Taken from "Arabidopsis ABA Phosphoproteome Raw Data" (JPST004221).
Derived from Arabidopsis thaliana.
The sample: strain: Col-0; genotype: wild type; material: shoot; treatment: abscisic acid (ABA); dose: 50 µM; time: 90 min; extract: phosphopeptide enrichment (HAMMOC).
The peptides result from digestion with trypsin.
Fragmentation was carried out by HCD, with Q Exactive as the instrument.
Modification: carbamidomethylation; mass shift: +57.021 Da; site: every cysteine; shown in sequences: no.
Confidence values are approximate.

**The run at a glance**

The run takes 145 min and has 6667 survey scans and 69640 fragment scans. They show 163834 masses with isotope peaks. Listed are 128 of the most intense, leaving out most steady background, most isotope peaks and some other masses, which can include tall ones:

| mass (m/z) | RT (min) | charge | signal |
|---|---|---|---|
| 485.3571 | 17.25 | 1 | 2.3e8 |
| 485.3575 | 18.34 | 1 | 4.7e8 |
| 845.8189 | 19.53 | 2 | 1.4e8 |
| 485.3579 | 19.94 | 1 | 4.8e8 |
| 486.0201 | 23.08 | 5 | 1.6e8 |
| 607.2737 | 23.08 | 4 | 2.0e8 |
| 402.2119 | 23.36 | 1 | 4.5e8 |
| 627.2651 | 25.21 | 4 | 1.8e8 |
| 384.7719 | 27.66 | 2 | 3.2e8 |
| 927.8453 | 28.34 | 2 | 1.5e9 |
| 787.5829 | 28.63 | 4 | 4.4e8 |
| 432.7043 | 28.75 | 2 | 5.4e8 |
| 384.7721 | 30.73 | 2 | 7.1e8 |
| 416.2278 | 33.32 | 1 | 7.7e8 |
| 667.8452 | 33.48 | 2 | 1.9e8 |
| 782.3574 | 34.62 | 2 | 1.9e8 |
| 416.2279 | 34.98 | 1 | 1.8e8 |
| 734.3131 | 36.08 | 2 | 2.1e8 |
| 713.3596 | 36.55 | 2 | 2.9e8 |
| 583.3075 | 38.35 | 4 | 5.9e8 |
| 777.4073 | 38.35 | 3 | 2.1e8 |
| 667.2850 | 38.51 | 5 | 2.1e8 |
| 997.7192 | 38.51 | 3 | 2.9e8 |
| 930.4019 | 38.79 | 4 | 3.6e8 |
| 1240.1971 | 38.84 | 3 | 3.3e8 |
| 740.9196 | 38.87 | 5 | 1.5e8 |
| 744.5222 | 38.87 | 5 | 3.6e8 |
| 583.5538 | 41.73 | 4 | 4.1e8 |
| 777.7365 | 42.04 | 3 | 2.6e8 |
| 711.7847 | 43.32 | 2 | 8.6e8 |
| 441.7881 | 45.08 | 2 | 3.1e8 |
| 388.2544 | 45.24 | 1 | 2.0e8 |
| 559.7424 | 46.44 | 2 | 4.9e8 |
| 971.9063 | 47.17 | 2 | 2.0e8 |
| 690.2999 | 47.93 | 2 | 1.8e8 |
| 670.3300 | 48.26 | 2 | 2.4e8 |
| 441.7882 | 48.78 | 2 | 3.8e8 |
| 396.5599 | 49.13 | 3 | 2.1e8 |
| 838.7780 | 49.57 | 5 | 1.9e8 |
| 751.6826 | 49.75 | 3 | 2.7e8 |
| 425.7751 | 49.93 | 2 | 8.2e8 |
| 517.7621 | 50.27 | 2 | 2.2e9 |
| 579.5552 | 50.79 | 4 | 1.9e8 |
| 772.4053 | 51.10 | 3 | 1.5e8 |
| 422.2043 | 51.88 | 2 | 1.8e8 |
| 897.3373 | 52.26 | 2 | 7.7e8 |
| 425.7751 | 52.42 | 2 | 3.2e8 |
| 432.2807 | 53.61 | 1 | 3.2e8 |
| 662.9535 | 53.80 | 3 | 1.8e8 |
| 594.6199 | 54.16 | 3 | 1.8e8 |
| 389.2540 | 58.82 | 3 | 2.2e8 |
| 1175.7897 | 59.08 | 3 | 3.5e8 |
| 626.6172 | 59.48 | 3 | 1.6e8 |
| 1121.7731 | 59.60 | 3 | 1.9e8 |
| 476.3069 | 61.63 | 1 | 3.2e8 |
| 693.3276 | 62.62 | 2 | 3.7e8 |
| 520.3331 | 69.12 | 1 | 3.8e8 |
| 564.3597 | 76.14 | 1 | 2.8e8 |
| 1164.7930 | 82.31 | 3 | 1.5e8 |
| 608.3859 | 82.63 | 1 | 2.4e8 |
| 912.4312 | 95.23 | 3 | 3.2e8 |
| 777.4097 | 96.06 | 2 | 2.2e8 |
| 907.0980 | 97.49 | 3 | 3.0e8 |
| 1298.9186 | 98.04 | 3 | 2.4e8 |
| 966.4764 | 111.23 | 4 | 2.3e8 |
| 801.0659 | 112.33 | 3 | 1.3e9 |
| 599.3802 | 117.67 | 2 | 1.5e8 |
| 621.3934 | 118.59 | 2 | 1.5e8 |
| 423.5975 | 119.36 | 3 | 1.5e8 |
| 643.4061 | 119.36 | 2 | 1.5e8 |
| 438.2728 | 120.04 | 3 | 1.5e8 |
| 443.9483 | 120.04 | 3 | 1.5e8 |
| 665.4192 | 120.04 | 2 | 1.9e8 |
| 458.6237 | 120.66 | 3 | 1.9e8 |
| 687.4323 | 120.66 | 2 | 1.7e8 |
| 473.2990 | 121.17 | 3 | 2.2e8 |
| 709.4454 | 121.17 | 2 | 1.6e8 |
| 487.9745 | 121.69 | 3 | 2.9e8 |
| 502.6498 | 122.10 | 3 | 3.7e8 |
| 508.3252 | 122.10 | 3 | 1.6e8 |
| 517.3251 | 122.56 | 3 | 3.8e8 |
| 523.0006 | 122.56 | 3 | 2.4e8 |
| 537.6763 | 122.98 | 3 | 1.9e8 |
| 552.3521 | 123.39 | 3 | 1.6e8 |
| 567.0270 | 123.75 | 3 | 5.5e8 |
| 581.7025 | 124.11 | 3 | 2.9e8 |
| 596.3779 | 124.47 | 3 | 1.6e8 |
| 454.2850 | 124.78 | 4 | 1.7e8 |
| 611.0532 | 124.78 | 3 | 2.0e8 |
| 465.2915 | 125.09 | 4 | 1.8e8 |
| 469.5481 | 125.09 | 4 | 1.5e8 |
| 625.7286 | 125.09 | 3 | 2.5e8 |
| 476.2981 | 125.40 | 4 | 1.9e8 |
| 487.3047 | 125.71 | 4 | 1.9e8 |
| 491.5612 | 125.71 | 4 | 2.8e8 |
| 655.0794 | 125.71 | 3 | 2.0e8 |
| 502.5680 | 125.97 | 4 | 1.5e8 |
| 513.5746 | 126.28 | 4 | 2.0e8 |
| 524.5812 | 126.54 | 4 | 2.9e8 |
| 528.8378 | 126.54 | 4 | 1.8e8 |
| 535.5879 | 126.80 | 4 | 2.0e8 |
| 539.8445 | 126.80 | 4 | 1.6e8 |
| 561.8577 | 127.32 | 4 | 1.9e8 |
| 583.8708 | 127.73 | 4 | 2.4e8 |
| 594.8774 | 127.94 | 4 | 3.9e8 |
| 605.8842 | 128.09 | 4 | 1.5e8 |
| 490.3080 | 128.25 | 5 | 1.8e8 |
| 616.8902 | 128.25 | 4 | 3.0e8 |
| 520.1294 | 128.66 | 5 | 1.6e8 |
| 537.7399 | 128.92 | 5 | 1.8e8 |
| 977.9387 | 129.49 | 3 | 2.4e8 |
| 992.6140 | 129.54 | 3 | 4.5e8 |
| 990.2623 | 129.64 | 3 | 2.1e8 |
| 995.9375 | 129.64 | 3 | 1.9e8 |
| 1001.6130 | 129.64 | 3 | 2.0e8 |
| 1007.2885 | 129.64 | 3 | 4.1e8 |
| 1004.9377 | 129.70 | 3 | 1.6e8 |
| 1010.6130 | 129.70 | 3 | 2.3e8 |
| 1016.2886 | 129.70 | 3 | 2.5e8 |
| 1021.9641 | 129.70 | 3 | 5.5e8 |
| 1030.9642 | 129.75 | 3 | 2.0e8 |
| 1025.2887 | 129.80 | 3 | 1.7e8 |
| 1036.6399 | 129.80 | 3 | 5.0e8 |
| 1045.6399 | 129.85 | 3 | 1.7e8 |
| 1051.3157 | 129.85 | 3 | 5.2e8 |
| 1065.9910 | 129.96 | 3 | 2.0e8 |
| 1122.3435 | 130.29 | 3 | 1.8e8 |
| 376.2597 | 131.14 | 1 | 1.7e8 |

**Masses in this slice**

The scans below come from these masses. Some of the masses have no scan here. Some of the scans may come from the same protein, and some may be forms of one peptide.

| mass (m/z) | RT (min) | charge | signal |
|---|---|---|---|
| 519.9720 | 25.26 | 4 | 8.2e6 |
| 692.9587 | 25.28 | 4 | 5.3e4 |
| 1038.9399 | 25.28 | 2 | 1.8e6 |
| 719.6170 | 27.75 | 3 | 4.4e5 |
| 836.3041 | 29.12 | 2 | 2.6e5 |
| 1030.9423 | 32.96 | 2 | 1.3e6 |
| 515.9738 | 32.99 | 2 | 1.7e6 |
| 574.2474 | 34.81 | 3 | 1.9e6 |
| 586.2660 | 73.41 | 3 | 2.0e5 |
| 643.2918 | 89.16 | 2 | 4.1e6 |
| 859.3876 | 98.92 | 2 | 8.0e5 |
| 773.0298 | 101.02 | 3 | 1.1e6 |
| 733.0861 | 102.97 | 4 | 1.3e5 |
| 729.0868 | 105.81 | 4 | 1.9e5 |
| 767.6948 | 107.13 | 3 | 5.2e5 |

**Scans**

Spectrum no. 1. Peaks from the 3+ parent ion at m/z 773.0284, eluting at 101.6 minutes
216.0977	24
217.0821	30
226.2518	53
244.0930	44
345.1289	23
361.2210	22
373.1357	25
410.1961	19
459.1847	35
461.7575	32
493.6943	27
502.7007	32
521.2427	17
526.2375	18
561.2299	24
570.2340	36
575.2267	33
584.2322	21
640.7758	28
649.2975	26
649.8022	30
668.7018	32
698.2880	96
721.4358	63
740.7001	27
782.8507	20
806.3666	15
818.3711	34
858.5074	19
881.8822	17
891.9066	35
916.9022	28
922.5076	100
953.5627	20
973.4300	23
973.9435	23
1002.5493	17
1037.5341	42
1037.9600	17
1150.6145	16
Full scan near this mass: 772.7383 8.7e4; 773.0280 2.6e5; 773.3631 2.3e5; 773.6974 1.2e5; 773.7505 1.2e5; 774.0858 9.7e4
Call: RNS(+79.97)NHLDSYLDPAFM(+15.99)SLIK
Match probability: 90%
Assigned peaks: b5^2+ (345.1289); b7-H3PO4^2+ (410.1961); b7^2+ (459.1847); y8^2+ (461.7575); b8-H2O^2+ (493.6943); b8^2+ (502.7007); b9-H2O^2+ (575.2267); b9^2+ (584.2322); b10^2+ (640.7758); b11-H3PO4^2+ (649.2975); b11-H3PO4^2+ isotope (649.8022); b11^2+ (698.2880); y8-CH4SO (858.5074); y8 (922.5076); y9 (1037.5341); y10 (1150.6145)

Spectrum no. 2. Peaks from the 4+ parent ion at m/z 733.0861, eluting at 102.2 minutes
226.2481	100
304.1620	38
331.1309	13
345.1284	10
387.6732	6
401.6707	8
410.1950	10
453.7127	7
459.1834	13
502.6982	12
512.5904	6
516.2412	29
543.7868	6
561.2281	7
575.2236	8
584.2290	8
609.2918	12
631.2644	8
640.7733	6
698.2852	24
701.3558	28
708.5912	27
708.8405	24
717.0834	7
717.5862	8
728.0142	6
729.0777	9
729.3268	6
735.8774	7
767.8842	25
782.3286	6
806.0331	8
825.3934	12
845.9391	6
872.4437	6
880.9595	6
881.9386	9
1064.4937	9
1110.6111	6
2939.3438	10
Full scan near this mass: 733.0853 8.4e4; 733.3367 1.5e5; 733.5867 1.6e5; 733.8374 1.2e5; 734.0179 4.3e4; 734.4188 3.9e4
Relative to scan 1, the neutral mass is about 612.25 Da heavier. Shared peaks include that scan's b5^2+, b7^2+, b8^2+, b9^2+, b10^2+ and b11^2+. Shifted by that mass, divided by the ion's charge: scan 1's y8^2+ to 767.8842 (y13^2+ here).
Call: RNS(+79.97)NHLDSYLDPAFM(+15.99)SLIKDPDER
Match probability: 99%
Assigned peaks: y2 (304.1620); b5^2+ (345.1284); b6^2+ (401.6707); b7-H3PO4^2+ (410.1950); b8-H3PO4^2+ (453.7127); b7^2+ (459.1834); b8^2+ (502.6982); y4 (516.2412); b9-H2O^2+ (575.2236); b9^2+ (584.2290); y5 (631.2644); b10^2+ (640.7733); b11^2+ (698.2852); parent-H3PO4^4+ (708.5912); parent-H3PO4^4+ isotope (708.8405); parent-CH4SO^4+ (717.0834); y13-CH4SO^2+ (735.8774); y13^2+ (767.8842); b13^2+ (782.3286); y14^2+ (825.3934); y7 (872.4437); y15^2+ (881.9386); y18^2+ (1064.4937)

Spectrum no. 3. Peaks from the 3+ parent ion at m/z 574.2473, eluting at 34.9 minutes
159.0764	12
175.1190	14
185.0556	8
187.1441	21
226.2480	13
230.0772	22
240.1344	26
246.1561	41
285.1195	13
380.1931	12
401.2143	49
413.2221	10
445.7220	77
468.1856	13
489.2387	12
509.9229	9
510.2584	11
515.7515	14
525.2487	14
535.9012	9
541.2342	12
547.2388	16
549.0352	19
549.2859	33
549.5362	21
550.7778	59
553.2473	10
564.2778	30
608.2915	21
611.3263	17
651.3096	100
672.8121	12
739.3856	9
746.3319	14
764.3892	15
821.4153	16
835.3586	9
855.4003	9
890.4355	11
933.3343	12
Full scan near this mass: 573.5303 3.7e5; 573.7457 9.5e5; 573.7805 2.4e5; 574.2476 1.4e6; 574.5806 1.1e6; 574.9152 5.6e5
Call: N(+0.98)NM(+15.99)EDPTYQHIDAR
Match probability: 55%
Alternatives: NN(+0.98)M(+15.99)EDPTYQHIDAR (45%)
Localization is not certain.
Assigned peaks for the leading candidate: y1 (175.1190); b2 (230.0772); y2 (246.1561); y13^3+ (535.9012); y9^2+ (550.7778); y10^2+ (608.2915); y5 (611.3263); y11^2+ (672.8121); y6 (739.3856); y12^2+ (746.3319)

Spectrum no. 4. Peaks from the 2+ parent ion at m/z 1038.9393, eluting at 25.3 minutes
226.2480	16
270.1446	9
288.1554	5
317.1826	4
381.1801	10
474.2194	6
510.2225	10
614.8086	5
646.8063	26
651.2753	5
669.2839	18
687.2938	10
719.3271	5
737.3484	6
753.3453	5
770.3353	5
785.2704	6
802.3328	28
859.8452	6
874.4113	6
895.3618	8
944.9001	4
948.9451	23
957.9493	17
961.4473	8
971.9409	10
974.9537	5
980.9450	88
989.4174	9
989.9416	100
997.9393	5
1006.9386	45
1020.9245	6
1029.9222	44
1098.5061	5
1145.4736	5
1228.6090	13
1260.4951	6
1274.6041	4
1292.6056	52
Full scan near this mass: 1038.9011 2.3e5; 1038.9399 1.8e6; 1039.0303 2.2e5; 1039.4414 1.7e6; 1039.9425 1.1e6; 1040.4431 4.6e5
Call: TSVADGSS(+79.97)PPHSHNIEM(+15.99)SK
Match probability: 85%
Alternatives: TSVADGS(+79.97)SPPHSHNIEM(+15.99)SK (10%)
Localization is not certain.
Assigned peaks for the leading candidate: b3-H2O (270.1446); b3 (288.1554); y3-CH4SO (317.1826); y3 (381.1801); b5 (474.2194); y4 (510.2225); y11-CH4SO^2+ (614.8086); y11^2+ (646.8063); b8-H3PO4 (687.2938); y6 (737.3484); y14-H3PO4^2+ (753.3453); y14-CH4SO^2+ (770.3353); b8 (785.2704); y14^2+ (802.3328); y15^2+ (859.8452); y7 (874.4113); y16^2+ (895.3618); y17^2+ (944.9001); y8 (961.4473); parent-H3PO4^2+ (989.9416); parent-CH4SO^2+ (1006.9386); y9 (1098.5061); y11-CH4SO (1228.6090); y11-H2O (1274.6041); y11 (1292.6056)

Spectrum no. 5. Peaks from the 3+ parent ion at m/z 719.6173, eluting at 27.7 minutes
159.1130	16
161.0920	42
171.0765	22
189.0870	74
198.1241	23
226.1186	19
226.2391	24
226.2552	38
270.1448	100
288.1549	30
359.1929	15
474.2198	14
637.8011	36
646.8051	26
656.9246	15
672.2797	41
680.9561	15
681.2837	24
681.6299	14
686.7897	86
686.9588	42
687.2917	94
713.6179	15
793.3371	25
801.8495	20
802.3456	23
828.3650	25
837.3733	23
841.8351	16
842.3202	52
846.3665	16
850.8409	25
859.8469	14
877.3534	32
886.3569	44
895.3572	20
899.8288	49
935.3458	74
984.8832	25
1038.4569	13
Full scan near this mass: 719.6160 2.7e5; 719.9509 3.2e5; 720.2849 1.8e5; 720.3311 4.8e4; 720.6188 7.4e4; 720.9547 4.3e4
Call: TSVADGSS(+79.97)PPHSHNIEM(+15.99)S(+79.97)K
Match probability: 45%
Alternatives: TSVADGSS(+79.97)PPHS(+79.97)HNIEM(+15.99)SK (30%); TSVADGS(+79.97)SPPHSHNIEM(+15.99)S(+79.97)K (10%); TSVADGS(+79.97)SPPHS(+79.97)HNIEM(+15.99)SK (5%)
Localization is not certain.
Assigned peaks for the leading candidate: a2 (161.0920); b2-H2O (171.0765); b2 (189.0870); b3-H2O (270.1448); b3 (288.1549); b4 (359.1929); b5 (474.2198); y11-H3PO4^2+ (637.8011); y17^3+ (656.9246); y11^2+ (686.7897); parent-H3PO4^3+ (686.9588); b8-H3PO4 (687.2917); parent-H2O^3+ (713.6179); y14^2+ (842.3202); y15-H3PO4^2+ (850.8409); y16-H3PO4^2+ (886.3569); y15^2+ (899.8288); y16^2+ (935.3458); y17^2+ (984.8832)

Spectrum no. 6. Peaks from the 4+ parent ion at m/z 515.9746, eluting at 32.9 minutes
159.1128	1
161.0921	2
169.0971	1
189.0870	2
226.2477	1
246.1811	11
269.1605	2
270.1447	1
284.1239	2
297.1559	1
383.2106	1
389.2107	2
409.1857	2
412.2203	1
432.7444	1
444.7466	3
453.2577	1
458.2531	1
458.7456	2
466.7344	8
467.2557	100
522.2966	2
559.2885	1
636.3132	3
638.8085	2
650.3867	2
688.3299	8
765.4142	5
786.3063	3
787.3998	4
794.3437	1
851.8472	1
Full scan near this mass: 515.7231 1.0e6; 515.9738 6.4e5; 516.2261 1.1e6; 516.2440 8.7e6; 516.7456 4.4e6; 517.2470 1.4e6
Call: TSVADGSS(+79.97)PPHSHNIEMSK
Match probability: 45%
Alternatives: TSVADGS(+79.97)SPPHSHNIEMSK (10%)
Localization is not certain.
Assigned peaks for the leading candidate: a2 (161.0921); b2 (189.0870); b3-H2O (270.1447); y11^2+ (638.8085); y14^2+ (794.3437); y15^2+ (851.8472)

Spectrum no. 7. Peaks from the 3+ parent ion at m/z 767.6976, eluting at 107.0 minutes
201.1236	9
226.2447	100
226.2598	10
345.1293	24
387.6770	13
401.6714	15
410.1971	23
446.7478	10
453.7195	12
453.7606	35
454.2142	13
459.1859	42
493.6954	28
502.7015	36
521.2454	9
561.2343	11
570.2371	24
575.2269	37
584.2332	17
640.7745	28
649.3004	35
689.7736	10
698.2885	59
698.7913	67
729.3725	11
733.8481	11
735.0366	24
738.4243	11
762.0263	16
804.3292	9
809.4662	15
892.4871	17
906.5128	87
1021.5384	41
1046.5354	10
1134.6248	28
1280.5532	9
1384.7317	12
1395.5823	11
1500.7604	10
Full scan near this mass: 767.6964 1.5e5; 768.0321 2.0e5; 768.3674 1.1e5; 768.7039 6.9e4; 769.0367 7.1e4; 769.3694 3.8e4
Relative to scan 1, the neutral mass is about 15.99 Da lighter. Recurring here: scan 1's b5^2+, b7^2+, b8^2+, b9^2+, b10^2+ and b11^2+. Moved by the same mass, divided by the ion's charge: that scan's y8 to 906.5128, y8^2+ to 453.7606, y9 to 1021.5384, y10 to 1134.6248.
Call: RNS(+79.97)NHLDSYLDPAFMSLIK
Match probability: 99%
Assigned peaks: SL internal (201.1236); b5^2+ (345.1293); b6^2+ (401.6714); b7-H3PO4^2+ (410.1971); y8^2+ (453.7606); b4-H3PO4 (454.2142); b7^2+ (459.1859); b8-H2O^2+ (493.6954); b8^2+ (502.7015); b9-H2O^2+ (575.2269); b9^2+ (584.2332); b10^2+ (640.7745); b11-H3PO4^2+ (649.3004); b11-NH3^2+ (689.7736); b11^2+ (698.2885); b11^2+ isotope (698.7913); parent-H3PO4^3+ (735.0366); y6 (738.4243); parent-NH3^3+ (762.0263); y7 (809.4662); y8 (906.5128); y9 (1021.5384); y10 (1134.6248); b10 (1280.5532); y12 (1384.7317); b11 (1395.5823)

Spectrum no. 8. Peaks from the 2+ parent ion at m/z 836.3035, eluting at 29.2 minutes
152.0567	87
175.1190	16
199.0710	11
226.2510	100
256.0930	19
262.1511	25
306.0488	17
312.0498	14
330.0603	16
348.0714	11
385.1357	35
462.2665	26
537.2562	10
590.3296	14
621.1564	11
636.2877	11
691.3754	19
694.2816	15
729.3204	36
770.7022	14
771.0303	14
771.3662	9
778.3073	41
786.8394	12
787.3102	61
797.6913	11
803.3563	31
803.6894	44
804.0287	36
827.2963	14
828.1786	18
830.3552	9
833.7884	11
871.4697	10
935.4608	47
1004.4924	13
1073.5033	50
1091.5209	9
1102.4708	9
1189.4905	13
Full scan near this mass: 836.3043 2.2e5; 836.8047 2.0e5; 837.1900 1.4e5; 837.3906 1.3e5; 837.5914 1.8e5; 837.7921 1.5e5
Call: ADS(+79.97)ESS(+79.97)PM(+15.99)TQSLSR
Match probability: 98%
Assigned peaks: y1 (175.1190); b3-H3PO4 (256.0930); y2 (262.1511); b4-H3PO4 (385.1357); y4 (462.2665); y5 (590.3296); y6 (691.3754); y12-H3PO4^2+ (694.2816); parent-H3PO4^2+ (787.3102); parent-H2O^2+ (827.2963); y8-CH4SO (871.4697); y8 (935.4608); y9-H3PO4 (1004.4924); y10-H3PO4 (1091.5209); y9 (1102.4708); y10 (1189.4905)

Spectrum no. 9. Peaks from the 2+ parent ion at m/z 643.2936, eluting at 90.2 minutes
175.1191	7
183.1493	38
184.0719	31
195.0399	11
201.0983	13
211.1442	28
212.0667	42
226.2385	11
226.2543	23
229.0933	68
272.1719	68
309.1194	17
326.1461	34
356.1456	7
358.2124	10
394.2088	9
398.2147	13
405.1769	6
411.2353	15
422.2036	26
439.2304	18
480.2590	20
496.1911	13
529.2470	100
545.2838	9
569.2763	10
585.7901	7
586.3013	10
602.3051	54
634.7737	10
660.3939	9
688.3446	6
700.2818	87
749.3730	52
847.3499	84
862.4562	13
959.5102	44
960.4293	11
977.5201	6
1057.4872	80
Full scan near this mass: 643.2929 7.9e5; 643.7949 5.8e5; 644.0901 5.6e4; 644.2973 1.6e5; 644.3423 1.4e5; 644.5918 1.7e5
Call: NNPLFGFGS(+79.97)PR
Match probability: 99%
Assigned peaks: y1 (175.1191); PL-CO internal (183.1493); a2 (201.0983); PL internal (211.1442); b2-NH3 (212.0667); b2 (229.0933); y2 (272.1719); b3-NH3 (309.1194); b3 (326.1461); PLF internal (358.2124); y4-H3PO4 (398.2147); a4 (411.2353); b4-NH3 (422.2036); b4 (439.2304); y9-H3PO4^2+ (480.2590); y4 (496.1911); y9^2+ (529.2470); y5-H3PO4 (545.2838); b5-NH3 (569.2763); b5 (586.3013); y6-H3PO4 (602.3051); parent-NH3^2+ (634.7737); y6 (700.2818); y7-H3PO4 (749.3730); y7 (847.3499); y8-H3PO4 (862.4562); y9-H3PO4 (959.5102); y8 (960.4293); y9 (1057.4872)

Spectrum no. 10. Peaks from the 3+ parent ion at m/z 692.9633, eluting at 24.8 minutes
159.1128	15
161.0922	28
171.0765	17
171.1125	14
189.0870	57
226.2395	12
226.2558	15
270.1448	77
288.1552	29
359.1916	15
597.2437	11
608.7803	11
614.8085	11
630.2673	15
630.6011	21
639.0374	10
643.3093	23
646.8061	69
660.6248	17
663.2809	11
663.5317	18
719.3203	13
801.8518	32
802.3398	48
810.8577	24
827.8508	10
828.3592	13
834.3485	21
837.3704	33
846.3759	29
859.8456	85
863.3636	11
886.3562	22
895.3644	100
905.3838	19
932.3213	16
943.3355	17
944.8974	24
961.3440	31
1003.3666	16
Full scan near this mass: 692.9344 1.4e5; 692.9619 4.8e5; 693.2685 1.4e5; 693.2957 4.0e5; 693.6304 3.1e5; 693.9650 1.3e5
Same neutral mass as scan 4, in a different charge state and at about the same time. Shared peaks include scan 4's b3, y11^2+, y14^2+, y15^2+, y16^2+ and y17^2+.
Call: TSVADGSS(+79.97)PPHSHNIEM(+15.99)SK
Match probability: 75%
Alternatives: TSVADGS(+79.97)SPPHSHNIEM(+15.99)SK (15%)
Localization is not certain.
Assigned peaks for the leading candidate: a2 (161.0922); b2-H2O (171.0765); VA internal (171.1125); b2 (189.0870); b3-H2O (270.1448); b3 (288.1552); b4 (359.1916); y16^3+ (597.2437); y11-CH4SO^2+ (614.8085); y17^3+ (630.2673); y17^3+ isotope (630.6011); y11^2+ (646.8061); y14^2+ (802.3398); y15-H3PO4^2+ (810.8577); y15-CH4SO^2+ (827.8508); y15-CH4SO^2+ isotope (828.3592); y16-H3PO4^2+ (846.3759); y15^2+ (859.8456); y16-CH4SO^2+ (863.3636); y16-H2O^2+ (886.3562); y16^2+ (895.3644); y17^2+ (944.8974)

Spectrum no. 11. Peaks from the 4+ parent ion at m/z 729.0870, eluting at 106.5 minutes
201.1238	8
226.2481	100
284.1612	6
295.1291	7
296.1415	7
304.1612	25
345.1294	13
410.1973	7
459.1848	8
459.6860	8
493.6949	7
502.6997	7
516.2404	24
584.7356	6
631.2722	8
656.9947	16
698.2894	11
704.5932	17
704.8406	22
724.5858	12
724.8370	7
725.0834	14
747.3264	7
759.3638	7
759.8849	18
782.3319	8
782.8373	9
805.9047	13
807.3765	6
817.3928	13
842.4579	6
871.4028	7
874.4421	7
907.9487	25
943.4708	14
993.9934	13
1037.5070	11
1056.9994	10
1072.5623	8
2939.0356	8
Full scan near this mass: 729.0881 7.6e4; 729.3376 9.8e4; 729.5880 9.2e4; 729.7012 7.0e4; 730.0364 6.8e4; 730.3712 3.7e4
Against scan 2, the neutral mass is about 16.00 Da lighter. Shared peaks include scan 2's b5^2+, b7^2+, b8^2+, b11^2+, b13^2+, y2, y4 and y5. Moved by the same mass, divided by the ion's charge: that scan's y13^2+ to 759.8849, y14^2+ to 817.3928.
Call: RNS(+79.97)NHLDSYLDPAFMSLIKDPDER
Match probability: 90%
Assigned peaks: b5-H3PO4^2+ (296.1415); y2 (304.1612); b5^2+ (345.1294); b7-H3PO4^2+ (410.1973); b7^2+ (459.1848); b7^2+ isotope (459.6860); b8-H2O^2+ (493.6949); b8^2+ (502.6997); y4 (516.2404); y5 (631.2722); b11^2+ (698.2894); parent-H3PO4^4+ (704.5932); parent-H3PO4^4+ isotope (704.8406); parent-H2O^4+ (724.5858); parent-H2O^4+ isotope (724.8370); parent-H2O^4+ 2nd isotope (725.0834); y6 (759.3638); y13^2+ (759.8849); b13^2+ (782.3319); b13^2+ isotope (782.8373); y14^2+ (817.3928); y9 (1072.5623)

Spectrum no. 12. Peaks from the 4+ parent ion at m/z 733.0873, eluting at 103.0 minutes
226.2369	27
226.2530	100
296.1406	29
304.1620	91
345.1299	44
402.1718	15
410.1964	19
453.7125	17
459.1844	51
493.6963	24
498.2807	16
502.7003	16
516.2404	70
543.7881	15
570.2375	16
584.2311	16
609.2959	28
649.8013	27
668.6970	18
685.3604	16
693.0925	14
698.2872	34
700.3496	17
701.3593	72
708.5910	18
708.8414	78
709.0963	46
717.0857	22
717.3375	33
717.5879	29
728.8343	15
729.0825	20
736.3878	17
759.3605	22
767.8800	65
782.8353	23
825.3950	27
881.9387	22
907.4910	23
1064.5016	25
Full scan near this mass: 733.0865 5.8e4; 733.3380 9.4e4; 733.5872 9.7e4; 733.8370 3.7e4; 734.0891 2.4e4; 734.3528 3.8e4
Same precursor as scan 2. Shared peaks include that scan's b9^2+, b11^2+, y2, y4, y13^2+, y14^2+, y15^2+ and y18^2+.
Call: RNS(+79.97)NHLDSYLDPAFM(+15.99)SLIKDPDER
Match probability: 90%
Assigned peaks: b5-H3PO4^2+ (296.1406); y2 (304.1620); b5^2+ (345.1299); b7-H3PO4^2+ (410.1964); b8-H3PO4^2+ (453.7125); b7^2+ (459.1844); b8-H2O^2+ (493.6963); b8^2+ (502.7003); y4 (516.2404); b9^2+ (584.2311); b11^2+ (698.2872); parent-H3PO4^4+ (708.5910); parent-CH4SO^4+ (717.0857); parent-CH4SO^4+ isotope (717.3375); parent-CH4SO^4+ 2nd isotope (717.5879); parent-NH3^4+ (728.8343); parent-NH3^4+ isotope (729.0825); y6 (759.3605); y13^2+ (767.8800); y14^2+ (825.3950); y15^2+ (881.9387); y18^2+ (1064.5016)

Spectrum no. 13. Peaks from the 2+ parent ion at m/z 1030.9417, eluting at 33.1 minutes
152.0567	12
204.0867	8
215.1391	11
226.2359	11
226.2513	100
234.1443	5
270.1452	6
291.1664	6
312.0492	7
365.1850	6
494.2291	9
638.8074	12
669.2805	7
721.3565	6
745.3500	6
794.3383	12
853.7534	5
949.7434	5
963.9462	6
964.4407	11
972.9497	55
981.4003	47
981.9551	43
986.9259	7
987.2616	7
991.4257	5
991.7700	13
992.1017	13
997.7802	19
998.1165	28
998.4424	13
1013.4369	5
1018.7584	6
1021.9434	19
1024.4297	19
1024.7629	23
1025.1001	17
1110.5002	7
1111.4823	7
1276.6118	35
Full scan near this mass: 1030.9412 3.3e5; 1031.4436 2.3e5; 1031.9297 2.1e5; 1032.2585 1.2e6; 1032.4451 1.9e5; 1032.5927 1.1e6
Compared with scan 4, the neutral mass is about 16.00 Da lighter. Moved by the same mass, divided by the ion's charge: that scan's y3 to 365.1850, y4 to 494.2291, y6 to 721.3565, y11 to 1276.6118, y11^2+ to 638.8074.
Call: TSVADGSS(+79.97)PPHSHNIEMSK
Match probability: 55%
Alternatives: TSVADGS(+79.97)SPPHSHNIEMSK (35%)
Localization is not certain.
Assigned peaks for the leading candidate: y2 (234.1443); b3-H2O (270.1452); y3 (365.1850); y4 (494.2291); y11^2+ (638.8074); y6 (721.3565); y14-H3PO4^2+ (745.3500); y14^2+ (794.3383); parent-H3PO4^2+ (981.9551); parent-H2O^2+ (1021.9434); y11 (1276.6118)

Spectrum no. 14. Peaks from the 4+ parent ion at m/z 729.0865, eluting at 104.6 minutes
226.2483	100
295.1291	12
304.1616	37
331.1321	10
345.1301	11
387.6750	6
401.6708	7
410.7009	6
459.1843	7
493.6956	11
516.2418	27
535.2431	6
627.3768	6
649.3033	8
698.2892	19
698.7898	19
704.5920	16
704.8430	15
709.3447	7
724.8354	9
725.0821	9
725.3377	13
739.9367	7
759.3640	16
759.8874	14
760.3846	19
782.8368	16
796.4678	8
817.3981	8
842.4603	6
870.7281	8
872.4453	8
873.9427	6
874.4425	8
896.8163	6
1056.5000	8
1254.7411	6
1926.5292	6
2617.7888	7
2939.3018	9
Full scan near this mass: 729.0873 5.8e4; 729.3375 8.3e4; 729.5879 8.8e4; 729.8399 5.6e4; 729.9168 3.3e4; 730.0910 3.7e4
The same precursor as scan 11, but 2 min earlier. Recurring here: that scan's b5^2+, b7^2+, b11^2+, y2, y4, y6, y13^2+ and y14^2+.
Call: RNS(+79.97)NHLDSYLDPAFMSLIKDPDER
Match probability: 90%
Assigned peaks: y2 (304.1616); b5^2+ (345.1301); b6^2+ (401.6708); b7^2+ (459.1843); b8-H2O^2+ (493.6956); y4 (516.2418); b9-H3PO4^2+ (535.2431); b11-H3PO4^2+ (649.3033); b11^2+ (698.2892); b11^2+ isotope (698.7898); parent-H3PO4^4+ (704.5920); parent-H3PO4^4+ isotope (704.8430); parent-NH3^4+ (724.8354); parent-NH3^4+ isotope (725.0821); parent-NH3^4+ 2nd isotope (725.3377); y6 (759.3640); y13^2+ (759.8874); y13^2+ isotope (760.3846); y14^2+ (817.3981); b22^3+ (870.7281); y7 (872.4453); y15^2+ (873.9427); y15^2+ isotope (874.4425); y18^2+ (1056.5000)

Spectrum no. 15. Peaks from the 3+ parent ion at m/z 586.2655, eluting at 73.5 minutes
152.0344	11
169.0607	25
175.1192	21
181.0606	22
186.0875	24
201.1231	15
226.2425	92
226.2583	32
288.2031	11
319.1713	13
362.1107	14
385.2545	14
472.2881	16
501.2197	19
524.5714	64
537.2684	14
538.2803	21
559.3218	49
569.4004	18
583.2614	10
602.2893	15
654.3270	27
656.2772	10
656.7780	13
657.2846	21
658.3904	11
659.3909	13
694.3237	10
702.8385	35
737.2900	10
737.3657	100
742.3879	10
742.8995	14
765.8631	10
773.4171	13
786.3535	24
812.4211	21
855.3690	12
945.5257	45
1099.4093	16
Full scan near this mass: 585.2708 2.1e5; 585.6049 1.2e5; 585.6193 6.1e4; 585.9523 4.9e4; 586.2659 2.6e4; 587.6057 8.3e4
Call: S(+79.97)PDRVDSFDVSSPIR
Match probability: 80%
Alternatives: SPDRVDS(+79.97)FDVSSPIR (10%)
Localization is not certain.
Assigned peaks for the leading candidate: y1 (175.1192); y2 (288.2031); y3 (385.2545); y4 (472.2881); b9-H3PO4^2+ (501.2197); y5 (559.3218); y6 (658.3904); y7 (773.4171); b9 (1099.4093)

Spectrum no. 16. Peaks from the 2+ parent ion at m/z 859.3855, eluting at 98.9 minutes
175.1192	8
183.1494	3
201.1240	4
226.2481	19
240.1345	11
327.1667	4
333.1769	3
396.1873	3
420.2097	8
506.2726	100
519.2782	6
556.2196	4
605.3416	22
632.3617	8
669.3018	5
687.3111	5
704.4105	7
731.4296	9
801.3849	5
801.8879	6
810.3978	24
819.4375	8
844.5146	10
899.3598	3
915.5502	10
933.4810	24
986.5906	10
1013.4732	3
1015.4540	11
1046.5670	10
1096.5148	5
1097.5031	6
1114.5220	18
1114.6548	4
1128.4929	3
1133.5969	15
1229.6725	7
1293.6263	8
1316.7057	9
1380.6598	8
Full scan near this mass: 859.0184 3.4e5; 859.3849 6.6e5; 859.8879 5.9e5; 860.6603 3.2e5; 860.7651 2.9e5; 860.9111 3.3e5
Call: S(+79.97)LGSCSINDVVPSFR
Match probability: 90%
Alternatives: SLGS(+79.97)CSINDVVPSFR (10%)
Localization is not certain.
Assigned peaks for the leading candidate: y1 (175.1192); SI internal (201.1240); b3-H3PO4 (240.1345); b4-H3PO4 (327.1667); y4 (506.2726); y5 (605.3416); b7-H3PO4 (687.3111); y6 (704.4105); parent-H3PO4^2+ (810.3978); y7 (819.4375); y8 (933.4810); b10-H3PO4 (1015.4540); y9 (1046.5670); b11-H3PO4 (1114.5220); y10 (1133.5969); y11 (1293.6263); y12 (1380.6598)

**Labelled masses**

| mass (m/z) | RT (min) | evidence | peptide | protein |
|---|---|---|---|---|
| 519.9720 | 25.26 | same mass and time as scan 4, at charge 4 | TSVADGSS(+79.97)PPHSHNIEM(+15.99)SK (site uncertain) | SYP122 |
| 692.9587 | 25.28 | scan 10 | TSVADGSS(+79.97)PPHSHNIEM(+15.99)SK (site uncertain) | SYP122 |
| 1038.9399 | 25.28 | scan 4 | TSVADGSS(+79.97)PPHSHNIEM(+15.99)SK (site uncertain) | SYP122 |
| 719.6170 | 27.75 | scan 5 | TSVADGSS(+79.97)PPHSHNIEM(+15.99)S(+79.97)K (site uncertain) | SYP122 |
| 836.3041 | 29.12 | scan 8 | ADS(+79.97)ESS(+79.97)PM(+15.99)TQSLSR | At4g29190 |
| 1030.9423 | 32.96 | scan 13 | TSVADGSS(+79.97)PPHSHNIEMSK (site uncertain) | SYP122 |
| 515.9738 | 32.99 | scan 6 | TSVADGSS(+79.97)PPHSHNIEMSK (only a guess) | SYP122, if the peptide is right |
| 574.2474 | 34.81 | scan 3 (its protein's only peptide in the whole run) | N(+0.98)NM(+15.99)EDPTYQHIDAR (site uncertain) | STR1 (rests on one peptide) |
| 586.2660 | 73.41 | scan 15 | S(+79.97)PDRVDSFDVSSPIR (site uncertain) | At4g29190 |
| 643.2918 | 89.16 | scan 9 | NNPLFGFGS(+79.97)PR | At4g29190 |
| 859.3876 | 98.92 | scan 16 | S(+79.97)LGSCSINDVVPSFR (site uncertain) | At4g29190 |
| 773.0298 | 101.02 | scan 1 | RNS(+79.97)NHLDSYLDPAFM(+15.99)SLIK | Appr-1-p processing enzyme family protein (Q94JV1) |
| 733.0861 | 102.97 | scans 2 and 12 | RNS(+79.97)NHLDSYLDPAFM(+15.99)SLIKDPDER | Appr-1-p processing enzyme family protein (Q94JV1) |
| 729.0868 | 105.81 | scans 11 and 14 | RNS(+79.97)NHLDSYLDPAFMSLIKDPDER | Appr-1-p processing enzyme family protein (Q94JV1) |
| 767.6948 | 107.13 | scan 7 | RNS(+79.97)NHLDSYLDPAFMSLIK | Appr-1-p processing enzyme family protein (Q94JV1) |

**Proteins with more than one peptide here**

- Scans 1, 2, 7, 11, 12 and 14: 2 peptides of Appr-1-p processing enzyme family protein (At1g69340, Q94JV1). These scans cover residues 316-339 of its 562 residues.
- Scans 8, 9, 15 and 16: 4 peptides of Zinc finger CCCH domain-containing protein 49 (At4g29190, Q9M0G2). These scans cover residues 187-201, 222-250 and 263-273 of its 356 residues.